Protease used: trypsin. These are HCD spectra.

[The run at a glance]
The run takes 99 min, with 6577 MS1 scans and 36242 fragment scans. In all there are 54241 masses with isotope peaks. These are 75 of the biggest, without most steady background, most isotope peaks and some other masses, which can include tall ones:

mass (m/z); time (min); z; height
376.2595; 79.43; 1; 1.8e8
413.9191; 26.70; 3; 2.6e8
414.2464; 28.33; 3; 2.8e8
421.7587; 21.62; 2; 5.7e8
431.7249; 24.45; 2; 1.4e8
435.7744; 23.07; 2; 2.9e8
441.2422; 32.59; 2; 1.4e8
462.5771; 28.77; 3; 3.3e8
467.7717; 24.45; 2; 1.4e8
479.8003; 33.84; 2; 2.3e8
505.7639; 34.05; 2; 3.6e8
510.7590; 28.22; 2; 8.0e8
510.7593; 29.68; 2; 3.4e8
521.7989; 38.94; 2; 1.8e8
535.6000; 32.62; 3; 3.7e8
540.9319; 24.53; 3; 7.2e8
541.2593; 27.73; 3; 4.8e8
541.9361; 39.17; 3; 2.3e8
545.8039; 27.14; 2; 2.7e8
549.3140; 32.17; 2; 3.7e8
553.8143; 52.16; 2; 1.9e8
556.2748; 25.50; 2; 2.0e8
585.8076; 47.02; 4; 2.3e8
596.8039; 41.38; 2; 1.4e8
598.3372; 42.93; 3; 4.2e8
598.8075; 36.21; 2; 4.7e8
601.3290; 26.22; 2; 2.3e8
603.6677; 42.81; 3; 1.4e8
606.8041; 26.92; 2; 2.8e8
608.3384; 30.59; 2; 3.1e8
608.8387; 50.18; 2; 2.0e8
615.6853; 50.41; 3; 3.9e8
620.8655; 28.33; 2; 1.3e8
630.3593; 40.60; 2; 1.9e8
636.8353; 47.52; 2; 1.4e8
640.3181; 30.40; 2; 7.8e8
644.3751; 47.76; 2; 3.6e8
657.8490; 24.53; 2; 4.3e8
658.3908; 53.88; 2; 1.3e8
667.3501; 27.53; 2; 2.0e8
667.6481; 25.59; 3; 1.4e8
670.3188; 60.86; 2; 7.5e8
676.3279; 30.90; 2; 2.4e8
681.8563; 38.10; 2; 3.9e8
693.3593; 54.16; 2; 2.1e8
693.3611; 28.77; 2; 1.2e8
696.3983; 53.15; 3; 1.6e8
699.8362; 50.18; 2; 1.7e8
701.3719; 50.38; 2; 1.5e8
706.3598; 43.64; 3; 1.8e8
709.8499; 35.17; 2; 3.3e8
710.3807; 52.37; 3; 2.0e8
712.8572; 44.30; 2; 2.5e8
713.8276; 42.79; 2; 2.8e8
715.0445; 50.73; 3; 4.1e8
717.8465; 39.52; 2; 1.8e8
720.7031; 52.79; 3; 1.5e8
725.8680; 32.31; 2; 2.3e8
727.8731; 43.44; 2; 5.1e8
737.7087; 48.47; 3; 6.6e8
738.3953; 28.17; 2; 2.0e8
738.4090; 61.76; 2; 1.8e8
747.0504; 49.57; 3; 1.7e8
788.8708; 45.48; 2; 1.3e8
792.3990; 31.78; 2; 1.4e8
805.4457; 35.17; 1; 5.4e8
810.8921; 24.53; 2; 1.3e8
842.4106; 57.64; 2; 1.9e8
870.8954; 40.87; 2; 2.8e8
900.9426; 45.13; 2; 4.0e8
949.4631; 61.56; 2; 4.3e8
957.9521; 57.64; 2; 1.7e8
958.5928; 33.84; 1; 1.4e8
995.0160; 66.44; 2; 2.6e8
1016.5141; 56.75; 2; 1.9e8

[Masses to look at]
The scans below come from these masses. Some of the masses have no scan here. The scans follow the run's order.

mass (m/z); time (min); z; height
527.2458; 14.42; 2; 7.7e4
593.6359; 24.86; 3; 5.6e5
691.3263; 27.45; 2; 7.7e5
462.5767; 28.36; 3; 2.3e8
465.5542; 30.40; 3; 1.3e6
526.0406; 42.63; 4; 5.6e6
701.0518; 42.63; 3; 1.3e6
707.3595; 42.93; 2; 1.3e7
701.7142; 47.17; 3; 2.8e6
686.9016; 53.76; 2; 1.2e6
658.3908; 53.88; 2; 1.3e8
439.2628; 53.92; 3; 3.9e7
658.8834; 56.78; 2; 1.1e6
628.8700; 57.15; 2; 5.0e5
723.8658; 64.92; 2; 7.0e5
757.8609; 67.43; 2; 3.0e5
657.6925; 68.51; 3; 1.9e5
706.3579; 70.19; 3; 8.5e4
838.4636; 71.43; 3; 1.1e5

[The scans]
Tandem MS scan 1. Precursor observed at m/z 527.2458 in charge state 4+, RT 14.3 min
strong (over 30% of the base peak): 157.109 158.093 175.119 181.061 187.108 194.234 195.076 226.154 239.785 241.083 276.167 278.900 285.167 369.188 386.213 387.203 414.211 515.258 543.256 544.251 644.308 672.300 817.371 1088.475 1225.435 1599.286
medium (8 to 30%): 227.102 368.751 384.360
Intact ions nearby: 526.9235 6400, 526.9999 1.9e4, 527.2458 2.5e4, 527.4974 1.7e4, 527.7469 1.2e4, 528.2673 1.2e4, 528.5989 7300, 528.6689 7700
Match: unassigned

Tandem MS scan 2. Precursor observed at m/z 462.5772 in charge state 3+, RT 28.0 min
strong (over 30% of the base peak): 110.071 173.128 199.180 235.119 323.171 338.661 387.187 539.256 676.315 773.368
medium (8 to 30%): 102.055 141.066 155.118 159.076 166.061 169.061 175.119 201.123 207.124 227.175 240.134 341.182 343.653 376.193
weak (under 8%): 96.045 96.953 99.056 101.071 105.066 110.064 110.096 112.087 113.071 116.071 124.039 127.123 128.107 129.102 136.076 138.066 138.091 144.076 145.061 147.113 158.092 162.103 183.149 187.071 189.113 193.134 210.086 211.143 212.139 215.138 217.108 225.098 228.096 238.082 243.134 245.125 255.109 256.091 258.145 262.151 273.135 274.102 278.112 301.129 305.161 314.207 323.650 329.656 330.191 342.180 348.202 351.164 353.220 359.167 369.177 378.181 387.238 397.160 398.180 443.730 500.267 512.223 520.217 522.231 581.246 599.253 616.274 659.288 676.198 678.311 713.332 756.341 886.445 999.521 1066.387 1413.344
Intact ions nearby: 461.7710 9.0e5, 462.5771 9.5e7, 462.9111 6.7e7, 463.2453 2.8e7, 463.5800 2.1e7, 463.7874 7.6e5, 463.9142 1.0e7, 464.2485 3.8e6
Match: EGSLLLPHYNSR, 50%; or EGSILLPHYNSR, 50%
These differ only by I and L, which have the same mass.
Assigned peaks (best match): 175.119 is y1, 262.151 is y2, 376.193 is y3, 539.256 is y4, 676.315 is y5, 338.661 is y5(2+), 773.368 is y6, 886.445 is y7, 443.730 is y7(2+), 187.071 is b2, 274.102 is b3, 387.187 is b4, 500.267 is b5, 158.092 is y1-NH3, 245.125 is y2-NH3, 359.167 is y3-NH3, 522.231 is y4-NH3, 659.288 is y5-NH3, 329.656 is y5-H2O(2+), 756.341 is y6-NH3, 378.181 is y6-H2O(2+), 169.061 is b2-H2O, 256.091 is b3-H2O, 369.177 is b4-H2O, 102.055 is a1, 159.076 is a2, 145.061 is internal-GS, 173.128 is internal-SL-CO, 183.149 is internal-LP-CO, 199.180 is internal-LL-CO, 201.123 is internal-SL, 207.124 is internal-PH-CO, 211.143 is internal-LP, 227.175 is internal-LL, 235.119 is internal-PH, 240.134 is internal-GSL-H2O, 258.145 is internal-GSL, 273.135 is internal-HY-CO, 278.112 is internal-YN, 301.129 is internal-HY, 314.207 is internal-SLL, 348.202 is internal-LPH, 398.180 is internal-PHY, 512.223 is internal-PHYN, 599.253 is internal-PHYNS, 110.071 is imm. H, 112.087 is imm. R-NH3, 136.076 is imm. Y

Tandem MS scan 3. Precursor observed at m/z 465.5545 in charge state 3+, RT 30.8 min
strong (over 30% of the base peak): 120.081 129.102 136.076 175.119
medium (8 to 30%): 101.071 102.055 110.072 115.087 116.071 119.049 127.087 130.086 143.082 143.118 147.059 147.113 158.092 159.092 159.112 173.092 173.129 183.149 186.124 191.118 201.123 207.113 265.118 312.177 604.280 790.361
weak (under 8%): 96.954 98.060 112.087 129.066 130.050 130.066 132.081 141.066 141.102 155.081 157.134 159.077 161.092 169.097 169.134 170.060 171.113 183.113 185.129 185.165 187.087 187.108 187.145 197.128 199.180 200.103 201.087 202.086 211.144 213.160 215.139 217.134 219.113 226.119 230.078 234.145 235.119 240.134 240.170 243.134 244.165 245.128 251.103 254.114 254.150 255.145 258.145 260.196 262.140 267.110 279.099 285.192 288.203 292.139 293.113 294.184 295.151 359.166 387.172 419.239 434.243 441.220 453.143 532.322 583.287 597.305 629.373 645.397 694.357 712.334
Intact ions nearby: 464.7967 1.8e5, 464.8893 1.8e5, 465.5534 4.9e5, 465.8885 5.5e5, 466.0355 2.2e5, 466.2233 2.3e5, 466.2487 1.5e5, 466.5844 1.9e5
Match: YEAAGIWYEHR, 85%
Assigned peaks: 175.119 is y1, 312.177 is y2, 441.220 is y3, 604.280 is y4, 790.361 is y5, 293.113 is b2, 158.092 is y1-NH3, 295.151 is y2-NH3, 387.172 is y5-NH3(2+), 265.118 is a2, 200.103 is internal-AAG, 102.055 is imm. E, 110.072 is imm. H, 112.087 is imm. R-NH3, 136.076 is imm. Y, 159.092 is imm. W

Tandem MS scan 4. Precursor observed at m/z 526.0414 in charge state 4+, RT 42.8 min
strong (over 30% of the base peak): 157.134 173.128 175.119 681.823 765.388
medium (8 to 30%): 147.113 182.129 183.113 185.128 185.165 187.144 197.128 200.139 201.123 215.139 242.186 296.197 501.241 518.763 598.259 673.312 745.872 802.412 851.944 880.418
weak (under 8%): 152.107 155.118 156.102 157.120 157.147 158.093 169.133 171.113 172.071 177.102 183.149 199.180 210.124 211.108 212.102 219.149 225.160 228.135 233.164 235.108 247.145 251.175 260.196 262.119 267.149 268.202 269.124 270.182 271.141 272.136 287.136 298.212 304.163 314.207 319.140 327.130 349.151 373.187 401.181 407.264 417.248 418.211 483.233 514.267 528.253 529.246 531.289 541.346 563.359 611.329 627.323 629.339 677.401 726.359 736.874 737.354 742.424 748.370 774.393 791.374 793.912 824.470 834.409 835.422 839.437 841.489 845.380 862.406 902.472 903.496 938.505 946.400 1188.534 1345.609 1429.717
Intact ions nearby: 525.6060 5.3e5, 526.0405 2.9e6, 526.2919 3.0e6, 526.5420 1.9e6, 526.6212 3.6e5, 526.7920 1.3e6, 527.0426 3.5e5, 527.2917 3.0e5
Match: AILTVLKPNDRDSFNLER, 99%
Assigned peaks: 175.119 is y1, 304.163 is y2, 417.248 is y3, 531.289 is y4, 765.388 is y6, 880.418 is y7, 518.763 is y8(2+), 681.823 is y11(2+), 745.872 is y12(2+), 802.412 is y13(2+), 851.944 is y14(2+), 902.472 is y15(2+), 185.128 is b2, 298.212 is b3, 158.093 is y1-NH3, 287.136 is y2-NH3, 514.267 is y4-NH3, 862.406 is y7-H2O, 1345.609 is y11-NH3, 673.312 is y11-NH3(2+), 737.354 is y12-NH3(2+), 157.134 is a2, 173.128 is internal-TV-CO, 183.113 is internal-TV-H2O, 187.144 is internal-LT-CO, 197.128 is internal-LT-H2O, 200.139 is internal-NL-CO, 201.123 is internal-TV, 212.102 is internal-PN, 215.139 is internal-LT, 228.135 is internal-NL, 235.108 is internal-SF, 242.186 is internal-LK, 262.119 is internal-FN, 272.136 is internal-DR, 296.197 is internal-LTV-H2O, 314.207 is internal-LTV, 327.130 is internal-PND, 349.151 is internal-SFN, 483.233 is internal-PNDR, 598.259 is internal-PNDRD

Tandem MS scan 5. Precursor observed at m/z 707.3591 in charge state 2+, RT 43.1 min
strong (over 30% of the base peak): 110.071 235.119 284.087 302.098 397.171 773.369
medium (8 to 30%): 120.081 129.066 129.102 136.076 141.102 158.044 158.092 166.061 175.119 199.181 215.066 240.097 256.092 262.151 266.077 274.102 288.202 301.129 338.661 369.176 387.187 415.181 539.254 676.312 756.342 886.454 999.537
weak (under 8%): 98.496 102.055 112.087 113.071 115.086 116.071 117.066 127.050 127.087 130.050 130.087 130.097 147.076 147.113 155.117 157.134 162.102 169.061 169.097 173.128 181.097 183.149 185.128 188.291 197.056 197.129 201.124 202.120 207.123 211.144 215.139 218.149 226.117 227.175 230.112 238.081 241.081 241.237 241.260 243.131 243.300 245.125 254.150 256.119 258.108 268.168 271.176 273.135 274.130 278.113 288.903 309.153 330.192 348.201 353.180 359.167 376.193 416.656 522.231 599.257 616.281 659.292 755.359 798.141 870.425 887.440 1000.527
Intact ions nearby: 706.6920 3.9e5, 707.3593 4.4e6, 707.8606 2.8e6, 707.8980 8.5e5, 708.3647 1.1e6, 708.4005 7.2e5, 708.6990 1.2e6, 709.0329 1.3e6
Match: [Formyl]-EGSLLLPHYNSR, 45%; or [Formyl]-EGSILLPHYNSR, 45%
These differ only by I and L, which have the same mass.
Assigned peaks (best match): 175.119 is y1, 262.151 is y2, 376.193 is y3, 539.254 is y4, 676.312 is y5, 773.369 is y6, 387.187 is y6(2+), 886.454 is y7, 999.537 is y8, 158.044 is b1, 215.066 is b2, 302.098 is b3, 415.181 is b4, 158.092 is y1-NH3, 245.125 is y2-NH3, 359.167 is y3-NH3, 522.231 is y4-NH3, 659.292 is y5-NH3, 755.359 is y6-H2O, 756.342 is y6-NH3, 197.056 is b2-H2O, 284.087 is b3-H2O, 397.171 is b4-H2O, 130.050 is a1, 274.102 is a3, 173.128 is internal-SL-CO, 183.149 is internal-LP-CO, 199.181 is internal-LL-CO, 201.124 is internal-SL, 207.123 is internal-PH-CO, 211.144 is internal-LP, 227.175 is internal-LL, 235.119 is internal-PH, 273.135 is internal-HY-CO, 278.113 is internal-YN, 301.129 is internal-HY, 348.201 is internal-LPH, 599.257 is internal-PHYNS, 102.055 is imm. E, 110.071 is imm. H, 112.087 is imm. R-NH3, 136.076 is imm. Y

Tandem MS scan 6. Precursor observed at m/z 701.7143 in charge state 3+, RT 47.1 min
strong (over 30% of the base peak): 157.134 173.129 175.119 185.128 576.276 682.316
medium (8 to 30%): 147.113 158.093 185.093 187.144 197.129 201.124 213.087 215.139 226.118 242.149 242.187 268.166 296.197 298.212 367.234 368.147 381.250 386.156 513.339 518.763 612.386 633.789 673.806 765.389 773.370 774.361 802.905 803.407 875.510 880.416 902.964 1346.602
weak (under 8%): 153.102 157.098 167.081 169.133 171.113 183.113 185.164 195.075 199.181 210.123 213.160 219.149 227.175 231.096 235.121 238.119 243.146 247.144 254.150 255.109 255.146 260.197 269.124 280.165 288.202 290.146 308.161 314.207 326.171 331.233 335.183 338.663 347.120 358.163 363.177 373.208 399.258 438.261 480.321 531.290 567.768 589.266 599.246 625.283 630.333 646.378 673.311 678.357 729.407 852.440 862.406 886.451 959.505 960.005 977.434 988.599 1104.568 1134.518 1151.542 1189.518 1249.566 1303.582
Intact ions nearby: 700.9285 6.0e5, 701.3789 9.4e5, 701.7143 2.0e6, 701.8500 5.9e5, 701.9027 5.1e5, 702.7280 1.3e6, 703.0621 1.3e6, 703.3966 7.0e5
Match: AILTVLKPN[Deamidated]DRDSFNLER selected as M+1, 90%
Assigned peaks: 175.119 is y1, 531.290 is y4, 678.357 is y5, 765.389 is y6, 880.416 is y7, 518.763 is y8(2+), 1151.542 is y9, 576.276 is y9(2+), 633.789 is y10(2+), 682.316 is y11(2+), 802.905 is y13(2+), 852.440 is y14(2+), 902.964 is y15(2+), 959.505 is y16(2+), 185.128 is b2, 298.212 is b3, 399.258 is b4, 158.093 is y1-NH3, 862.406 is y7-H2O, 1134.518 is y9-NH3, 567.768 is y9-NH3(2+), 1346.602 is y11-NH3, 673.311 is y11-H2O(2+), 673.806 is y11-NH3(2+), 381.250 is b4-H2O, 480.321 is b5-H2O, 157.134 is a2, 173.129 is internal-TV-CO, 183.113 is internal-TV-H2O, 185.093 is internal-PN[Deamidated]-CO, 185.164 is internal-VL-CO, 187.144 is internal-LT-CO, 197.129 is internal-LT-H2O, 199.181 is internal-IL-CO, 201.124 is internal-TV, 213.087 is internal-PN[Deamidated], 213.160 is internal-VL, 215.139 is internal-LT, 227.175 is internal-IL, 242.187 is internal-LK, 296.197 is internal-LTV-H2O, 314.207 is internal-LTV, 599.246 is internal-PN[Deamidated]DRD, 803.407 is y13(2+) M+1, 960.005 is y16(2+) M+1

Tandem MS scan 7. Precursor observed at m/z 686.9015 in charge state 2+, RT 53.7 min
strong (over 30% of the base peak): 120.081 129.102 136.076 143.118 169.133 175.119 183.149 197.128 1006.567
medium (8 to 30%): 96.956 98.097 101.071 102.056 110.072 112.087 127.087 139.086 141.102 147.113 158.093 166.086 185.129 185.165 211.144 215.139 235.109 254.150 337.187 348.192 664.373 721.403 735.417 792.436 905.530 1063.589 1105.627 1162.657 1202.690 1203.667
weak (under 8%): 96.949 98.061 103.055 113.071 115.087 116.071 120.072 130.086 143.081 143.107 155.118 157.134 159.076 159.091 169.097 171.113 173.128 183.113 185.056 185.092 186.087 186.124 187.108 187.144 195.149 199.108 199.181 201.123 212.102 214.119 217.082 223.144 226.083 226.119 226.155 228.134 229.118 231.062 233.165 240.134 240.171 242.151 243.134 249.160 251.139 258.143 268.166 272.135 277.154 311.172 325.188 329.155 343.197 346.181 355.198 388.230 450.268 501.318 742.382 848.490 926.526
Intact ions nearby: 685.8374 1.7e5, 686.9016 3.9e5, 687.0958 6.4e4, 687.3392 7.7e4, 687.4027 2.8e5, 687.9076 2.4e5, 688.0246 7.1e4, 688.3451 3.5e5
Match: no peptide assigned

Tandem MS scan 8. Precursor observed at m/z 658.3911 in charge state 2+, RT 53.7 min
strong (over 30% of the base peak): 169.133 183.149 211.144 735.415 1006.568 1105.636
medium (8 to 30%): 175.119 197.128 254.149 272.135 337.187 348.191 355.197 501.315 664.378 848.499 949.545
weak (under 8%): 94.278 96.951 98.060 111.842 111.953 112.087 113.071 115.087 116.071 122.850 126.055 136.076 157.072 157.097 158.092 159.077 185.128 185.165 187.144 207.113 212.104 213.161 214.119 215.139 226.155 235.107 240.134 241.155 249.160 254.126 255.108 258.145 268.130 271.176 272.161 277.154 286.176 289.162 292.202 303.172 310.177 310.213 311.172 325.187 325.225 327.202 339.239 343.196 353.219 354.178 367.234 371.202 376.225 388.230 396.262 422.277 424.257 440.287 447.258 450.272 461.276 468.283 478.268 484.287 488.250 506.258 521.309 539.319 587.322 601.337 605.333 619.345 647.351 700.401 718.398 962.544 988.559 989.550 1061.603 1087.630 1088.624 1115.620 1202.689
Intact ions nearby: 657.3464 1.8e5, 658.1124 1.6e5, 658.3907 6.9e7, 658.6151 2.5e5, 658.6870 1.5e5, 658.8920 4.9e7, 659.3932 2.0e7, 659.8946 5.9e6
Match: LPVGTIAYLVNR, 99%
Assigned peaks: 175.119 is y1, 289.162 is y2, 388.230 is y3, 501.315 is y4, 664.378 is y5, 735.415 is y6, 848.499 is y7, 949.545 is y8, 1006.568 is y9, 1105.636 is y10, 1202.689 is y11, 211.144 is b2, 310.213 is b3, 367.234 is b4, 468.283 is b5, 158.092 is y1-NH3, 272.135 is y2-NH3, 371.202 is y3-NH3, 484.287 is y4-NH3, 647.351 is y5-NH3, 988.559 is y9-H2O, 989.550 is y9-NH3, 1087.630 is y10-H2O, 292.202 is b3-H2O, 450.272 is b5-H2O, 183.149 is a2, 339.239 is a4, 440.287 is a5, 157.097 is internal-VG, 159.077 is internal-GT, 169.133 is internal-PV-CO, 185.128 is internal-IA, 185.165 is internal-LV-CO, 187.144 is internal-TI-CO, 197.128 is internal-PV, 207.113 is internal-AY-CO, 213.161 is internal-LV, 214.119 is internal-VN, 215.139 is internal-TI, 235.107 is internal-AY, 240.134 is internal-VGT-H2O, 249.160 is internal-YL-CO, 254.149 is internal-PVG, 258.145 is internal-VGT, 272.161 is internal-GTI, 277.154 is internal-YL, 286.176 is internal-TIA, 327.202 is internal-LVN, 343.196 is internal-GTIA, 348.191 is internal-IAY, 355.197 is internal-PVGT, 376.225 is internal-YLV, 447.258 is internal-AYLV, 461.276 is internal-IAYL, 539.319 is internal-PVGTIA, 112.087 is imm. R-NH3, 136.076 is imm. Y, 1088.624 is y10-H2O M+1

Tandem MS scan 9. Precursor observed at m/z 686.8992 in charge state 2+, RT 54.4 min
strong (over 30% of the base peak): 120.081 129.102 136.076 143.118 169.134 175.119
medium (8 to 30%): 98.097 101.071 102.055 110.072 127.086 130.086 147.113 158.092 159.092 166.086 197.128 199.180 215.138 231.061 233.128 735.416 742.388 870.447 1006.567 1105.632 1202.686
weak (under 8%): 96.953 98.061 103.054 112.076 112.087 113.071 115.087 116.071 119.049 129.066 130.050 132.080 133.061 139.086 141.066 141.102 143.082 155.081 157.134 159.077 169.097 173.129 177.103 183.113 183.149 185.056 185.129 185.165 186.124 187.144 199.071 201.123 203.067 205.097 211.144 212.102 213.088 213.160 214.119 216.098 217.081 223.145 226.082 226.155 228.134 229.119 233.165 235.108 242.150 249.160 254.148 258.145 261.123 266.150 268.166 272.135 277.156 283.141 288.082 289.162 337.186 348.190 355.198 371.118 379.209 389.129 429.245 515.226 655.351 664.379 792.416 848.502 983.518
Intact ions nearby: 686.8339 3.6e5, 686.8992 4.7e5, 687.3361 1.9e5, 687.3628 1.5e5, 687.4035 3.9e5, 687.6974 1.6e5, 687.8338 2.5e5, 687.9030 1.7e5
Relative to scan 8, the neutral mass is about 57.02 Da heavier. Recurring here: scan 8's y1, y2, y5, y6, y7, y9, y10 and y11. Shifted by that mass: scan 8's b2 to 268.166.
Match: [Carbamidomethyl]-LPVGTIAYLVNR, 90%
Assigned peaks: 175.119 is y1, 289.162 is y2, 664.379 is y5, 735.416 is y6, 848.502 is y7, 1006.567 is y9, 1105.632 is y10, 1202.686 is y11, 268.166 is b2, 158.092 is y1-NH3, 272.135 is y2-NH3, 143.118 is a1, 254.148 is internal-PVG, 258.145 is internal-VGT, 348.190 is internal-IAY, 355.198 is internal-PVGT, 112.087 is imm. R-NH3, 136.076 is imm. Y

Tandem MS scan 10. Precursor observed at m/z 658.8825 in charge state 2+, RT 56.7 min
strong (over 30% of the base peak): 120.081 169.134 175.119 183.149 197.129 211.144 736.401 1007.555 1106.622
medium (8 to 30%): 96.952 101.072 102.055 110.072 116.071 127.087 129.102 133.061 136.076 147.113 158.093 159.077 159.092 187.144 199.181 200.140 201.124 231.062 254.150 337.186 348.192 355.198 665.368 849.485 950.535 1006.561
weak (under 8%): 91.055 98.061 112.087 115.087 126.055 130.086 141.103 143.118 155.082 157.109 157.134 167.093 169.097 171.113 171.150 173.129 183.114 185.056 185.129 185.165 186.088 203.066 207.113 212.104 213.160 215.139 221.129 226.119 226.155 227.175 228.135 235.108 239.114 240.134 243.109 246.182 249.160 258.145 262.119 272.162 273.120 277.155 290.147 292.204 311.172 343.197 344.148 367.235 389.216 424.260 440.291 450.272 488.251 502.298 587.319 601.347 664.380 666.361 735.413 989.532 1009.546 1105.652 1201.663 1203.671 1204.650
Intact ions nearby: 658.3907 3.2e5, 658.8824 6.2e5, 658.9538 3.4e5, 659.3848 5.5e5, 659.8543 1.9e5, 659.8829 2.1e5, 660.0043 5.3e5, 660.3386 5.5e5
Against scan 8, the neutral mass is about 0.98 Da heavier. Shared peaks include that scan's b2, b4 and y1. Shifted by that mass: that scan's y2 to 290.147, y3 to 389.216, y4 to 502.298, y5 to 665.368, y6 to 736.401.
Match: LPVGTIAYLVN[Deamidated]R, 99%
Assigned peaks: 175.119 is y1, 290.147 is y2, 389.216 is y3, 502.298 is y4, 665.368 is y5, 736.401 is y6, 849.485 is y7, 950.535 is y8, 1007.555 is y9, 1106.622 is y10, 1203.671 is y11, 211.144 is b2, 367.235 is b4, 157.109 is y1-H2O, 158.093 is y1-NH3, 273.120 is y2-NH3, 292.204 is b3-H2O, 450.272 is b5-H2O, 183.149 is a2, 240.134 is internal-VGT-H2O, 254.150 is internal-PVG, 258.145 is internal-VGT, 272.162 is internal-GTI, 343.197 is internal-GTIA, 348.192 is internal-IAY, 355.198 is internal-PVGT, 112.087 is imm. R-NH3, 136.076 is imm. Y

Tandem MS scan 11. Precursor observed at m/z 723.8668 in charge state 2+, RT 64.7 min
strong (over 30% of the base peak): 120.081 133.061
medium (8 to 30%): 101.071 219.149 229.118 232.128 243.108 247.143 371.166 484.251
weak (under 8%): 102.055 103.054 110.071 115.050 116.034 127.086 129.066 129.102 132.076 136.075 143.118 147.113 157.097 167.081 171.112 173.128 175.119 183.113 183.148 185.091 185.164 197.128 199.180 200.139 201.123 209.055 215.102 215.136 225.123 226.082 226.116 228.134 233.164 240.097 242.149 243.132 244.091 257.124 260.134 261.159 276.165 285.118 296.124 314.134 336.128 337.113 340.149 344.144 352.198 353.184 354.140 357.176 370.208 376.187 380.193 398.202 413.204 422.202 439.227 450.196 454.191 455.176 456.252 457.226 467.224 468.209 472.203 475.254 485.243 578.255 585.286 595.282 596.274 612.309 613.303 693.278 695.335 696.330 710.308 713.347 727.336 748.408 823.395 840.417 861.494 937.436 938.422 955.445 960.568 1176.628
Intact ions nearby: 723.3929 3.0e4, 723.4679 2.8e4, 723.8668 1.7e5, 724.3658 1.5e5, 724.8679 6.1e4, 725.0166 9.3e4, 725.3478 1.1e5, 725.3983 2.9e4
Match: NQQLQDLDLFVN, 50%; or NQQLQDLDIFVN, 50%
These differ only by I and L, which have the same mass.
Assigned peaks (best match): 133.061 is y1, 232.128 is y2, 243.108 is b2, 371.166 is b3, 484.251 is b4, 612.309 is b5, 727.336 is b6, 840.417 is b7, 955.445 is b8, 115.050 is y1-H2O, 116.034 is y1-NH3, 215.102 is y2-NH3, 475.254 is y4-NH3, 226.082 is b2-NH3, 354.140 is b3-NH3, 467.224 is b4-NH3, 595.282 is b5-NH3, 710.308 is b6-NH3, 823.395 is b7-NH3, 937.436 is b8-H2O, 938.422 is b8-NH3, 456.252 is a4, 201.123 is internal-DL-CO, 219.149 is internal-FV-CO, 229.118 is internal-DL, 233.164 is internal-LF-CO, 242.149 is internal-QL, 244.091 is internal-QD, 247.143 is internal-FV, 257.124 is internal-QQ, 261.159 is internal-LF, 344.144 is internal-DLD, 357.176 is internal-LQD, 370.208 is internal-QQL, 376.187 is internal-DLF, 457.226 is internal-DLDL, 472.203 is internal-QDLD, 101.071 is imm. Q, 120.081 is imm. F

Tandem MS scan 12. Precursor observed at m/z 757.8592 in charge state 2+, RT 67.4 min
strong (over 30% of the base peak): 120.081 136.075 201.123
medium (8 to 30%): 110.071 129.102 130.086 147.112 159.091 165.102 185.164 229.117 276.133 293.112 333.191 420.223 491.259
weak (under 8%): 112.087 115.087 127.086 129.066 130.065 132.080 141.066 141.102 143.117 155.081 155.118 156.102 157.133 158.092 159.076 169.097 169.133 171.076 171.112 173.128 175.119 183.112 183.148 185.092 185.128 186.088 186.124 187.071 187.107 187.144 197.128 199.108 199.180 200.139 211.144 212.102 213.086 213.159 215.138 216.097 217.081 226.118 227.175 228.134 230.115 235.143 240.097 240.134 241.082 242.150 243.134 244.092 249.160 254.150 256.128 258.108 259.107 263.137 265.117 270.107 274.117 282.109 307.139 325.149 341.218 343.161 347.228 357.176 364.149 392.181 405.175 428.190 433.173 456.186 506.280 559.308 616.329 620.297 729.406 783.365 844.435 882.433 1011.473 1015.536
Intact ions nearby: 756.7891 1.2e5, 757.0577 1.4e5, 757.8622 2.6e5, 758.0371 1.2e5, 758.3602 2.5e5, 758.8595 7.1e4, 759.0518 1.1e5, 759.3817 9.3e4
Match: DIFQEVYEASWK, 95%
Assigned peaks: 147.112 is y1, 333.191 is y2, 420.223 is y3, 491.259 is y4, 620.297 is y5, 783.365 is y6, 882.433 is y7, 1011.473 is y8, 229.117 is b2, 129.102 is y1-H2O, 130.086 is y1-NH3, 201.123 is a2, 141.066 is internal-AS-H2O, 159.076 is internal-AS, 235.143 is internal-VY-CO, 240.097 is internal-QE-H2O, 258.108 is internal-QE, 263.137 is internal-VY, 265.117 is internal-YE-CO, 274.117 is internal-SW, 276.133 is internal-FQ, 293.112 is internal-YE, 357.176 is internal-QEV, 364.149 is internal-YEA, 392.181 is internal-EVY, 405.175 is internal-FQE, 120.081 is imm. F, 136.075 is imm. Y, 159.091 is imm. W

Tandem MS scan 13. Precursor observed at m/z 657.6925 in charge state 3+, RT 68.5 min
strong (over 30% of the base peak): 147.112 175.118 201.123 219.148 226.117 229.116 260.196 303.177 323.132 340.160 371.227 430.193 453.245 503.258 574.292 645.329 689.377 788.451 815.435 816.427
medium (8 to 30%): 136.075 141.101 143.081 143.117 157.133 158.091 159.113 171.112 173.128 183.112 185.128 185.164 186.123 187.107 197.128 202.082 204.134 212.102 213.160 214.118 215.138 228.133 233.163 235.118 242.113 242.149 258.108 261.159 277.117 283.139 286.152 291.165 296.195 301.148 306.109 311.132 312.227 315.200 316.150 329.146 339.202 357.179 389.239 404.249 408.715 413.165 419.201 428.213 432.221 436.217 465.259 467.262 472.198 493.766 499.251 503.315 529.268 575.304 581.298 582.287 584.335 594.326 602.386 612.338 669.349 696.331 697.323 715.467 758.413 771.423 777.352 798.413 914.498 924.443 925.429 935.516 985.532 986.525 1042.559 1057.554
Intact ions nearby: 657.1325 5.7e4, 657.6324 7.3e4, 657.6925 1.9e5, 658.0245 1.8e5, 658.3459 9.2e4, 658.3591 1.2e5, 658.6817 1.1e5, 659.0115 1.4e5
Match: NPQLQDLNIFVNSVEIK, 99%
Assigned peaks: 147.112 is y1, 260.196 is y2, 389.239 is y3, 689.377 is y6, 788.451 is y7, 935.516 is y8, 212.102 is b2, 340.160 is b3, 453.245 is b4, 581.298 is b5, 696.331 is b6, 371.227 is y3-H2O, 771.423 is y7-NH3, 323.132 is b3-NH3, 436.217 is b4-NH3

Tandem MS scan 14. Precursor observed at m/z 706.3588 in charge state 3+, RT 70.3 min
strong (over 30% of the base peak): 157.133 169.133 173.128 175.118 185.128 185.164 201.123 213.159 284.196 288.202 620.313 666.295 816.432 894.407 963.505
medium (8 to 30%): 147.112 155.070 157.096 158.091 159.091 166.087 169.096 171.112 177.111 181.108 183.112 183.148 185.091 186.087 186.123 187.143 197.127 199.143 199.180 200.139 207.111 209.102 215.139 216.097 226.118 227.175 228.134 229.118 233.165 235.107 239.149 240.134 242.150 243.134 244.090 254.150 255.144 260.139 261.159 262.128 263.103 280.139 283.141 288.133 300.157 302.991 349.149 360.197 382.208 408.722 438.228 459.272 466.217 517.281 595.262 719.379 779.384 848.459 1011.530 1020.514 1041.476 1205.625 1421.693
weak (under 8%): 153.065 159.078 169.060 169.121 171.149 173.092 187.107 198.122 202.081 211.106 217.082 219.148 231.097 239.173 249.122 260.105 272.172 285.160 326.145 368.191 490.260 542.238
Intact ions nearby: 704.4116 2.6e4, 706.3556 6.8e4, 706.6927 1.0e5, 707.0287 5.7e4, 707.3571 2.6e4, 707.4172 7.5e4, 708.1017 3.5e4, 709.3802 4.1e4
Match: HAAWEALDFLFPVGQYPR, 99%
Assigned peaks: 175.118 is y1, 272.172 is y2, 620.313 is y5, 719.379 is y6, 360.197 is y6(2+), 816.432 is y7, 408.722 is y7(2+), 963.505 is y8, 209.102 is b2, 280.139 is b3, 466.217 is b4, 595.262 is b5, 666.295 is b6, 779.384 is b7, 894.407 is b8, 1041.476 is b9, 158.091 is y1-NH3, 255.144 is y2-NH3, 262.128 is b3-H2O, 181.108 is a2, 254.150 is internal-PVG, 300.157 is internal-ALD, 349.149 is internal-GQY, 382.208 is internal-PVGQ, 159.091 is imm. W

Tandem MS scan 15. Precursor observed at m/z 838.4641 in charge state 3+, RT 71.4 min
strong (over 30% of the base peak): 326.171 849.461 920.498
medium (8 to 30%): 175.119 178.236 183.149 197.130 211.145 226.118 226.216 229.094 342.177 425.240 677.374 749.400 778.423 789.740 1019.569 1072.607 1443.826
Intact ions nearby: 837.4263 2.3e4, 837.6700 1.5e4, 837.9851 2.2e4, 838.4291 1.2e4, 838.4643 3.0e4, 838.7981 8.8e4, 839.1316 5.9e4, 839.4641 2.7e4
Match: LAGTSSVINNLPLDVVAATFNLQR, 90%
Assigned peaks: 175.119 is y1, 677.374 is y5, 778.423 is y6, 849.461 is y7, 920.498 is y8, 1019.569 is y9, 183.149 is internal-LP-CO, 211.145 is internal-LP, 229.094 is internal-NN, 326.171 is internal-PLD, 342.177 is internal-INN, 425.240 is internal-PLDV

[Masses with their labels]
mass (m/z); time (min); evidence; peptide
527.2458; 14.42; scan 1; unknown
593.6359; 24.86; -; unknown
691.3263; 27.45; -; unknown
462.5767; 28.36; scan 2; EGSLLLPHYNSR (I or L uncertain)
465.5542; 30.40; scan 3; YEAAGIWYEHR
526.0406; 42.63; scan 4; AILTVLKPNDRDSFNLER
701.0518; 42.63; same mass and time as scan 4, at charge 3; AILTVLKPNDRDSFNLER
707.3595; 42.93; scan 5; [Formyl]-EGSLLLPHYNSR (I or L uncertain)
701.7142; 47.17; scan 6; AILTVLKPN[Deamidated]DRDSFNLER selected as M+1
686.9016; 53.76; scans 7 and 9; [Carbamidomethyl]-LPVGTIAYLVNR
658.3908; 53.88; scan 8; LPVGTIAYLVNR
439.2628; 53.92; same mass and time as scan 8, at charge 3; LPVGTIAYLVNR
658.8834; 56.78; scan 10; LPVGTIAYLVN[Deamidated]R
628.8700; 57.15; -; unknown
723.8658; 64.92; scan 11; NQQLQDLDLFVN (I or L uncertain)
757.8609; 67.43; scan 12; DIFQEVYEASWK
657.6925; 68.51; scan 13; NPQLQDLNIFVNSVEIK
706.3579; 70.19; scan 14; HAAWEALDFLFPVGQYPR
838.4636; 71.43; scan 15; LAGTSSVINNLPLDVVAATFNLQR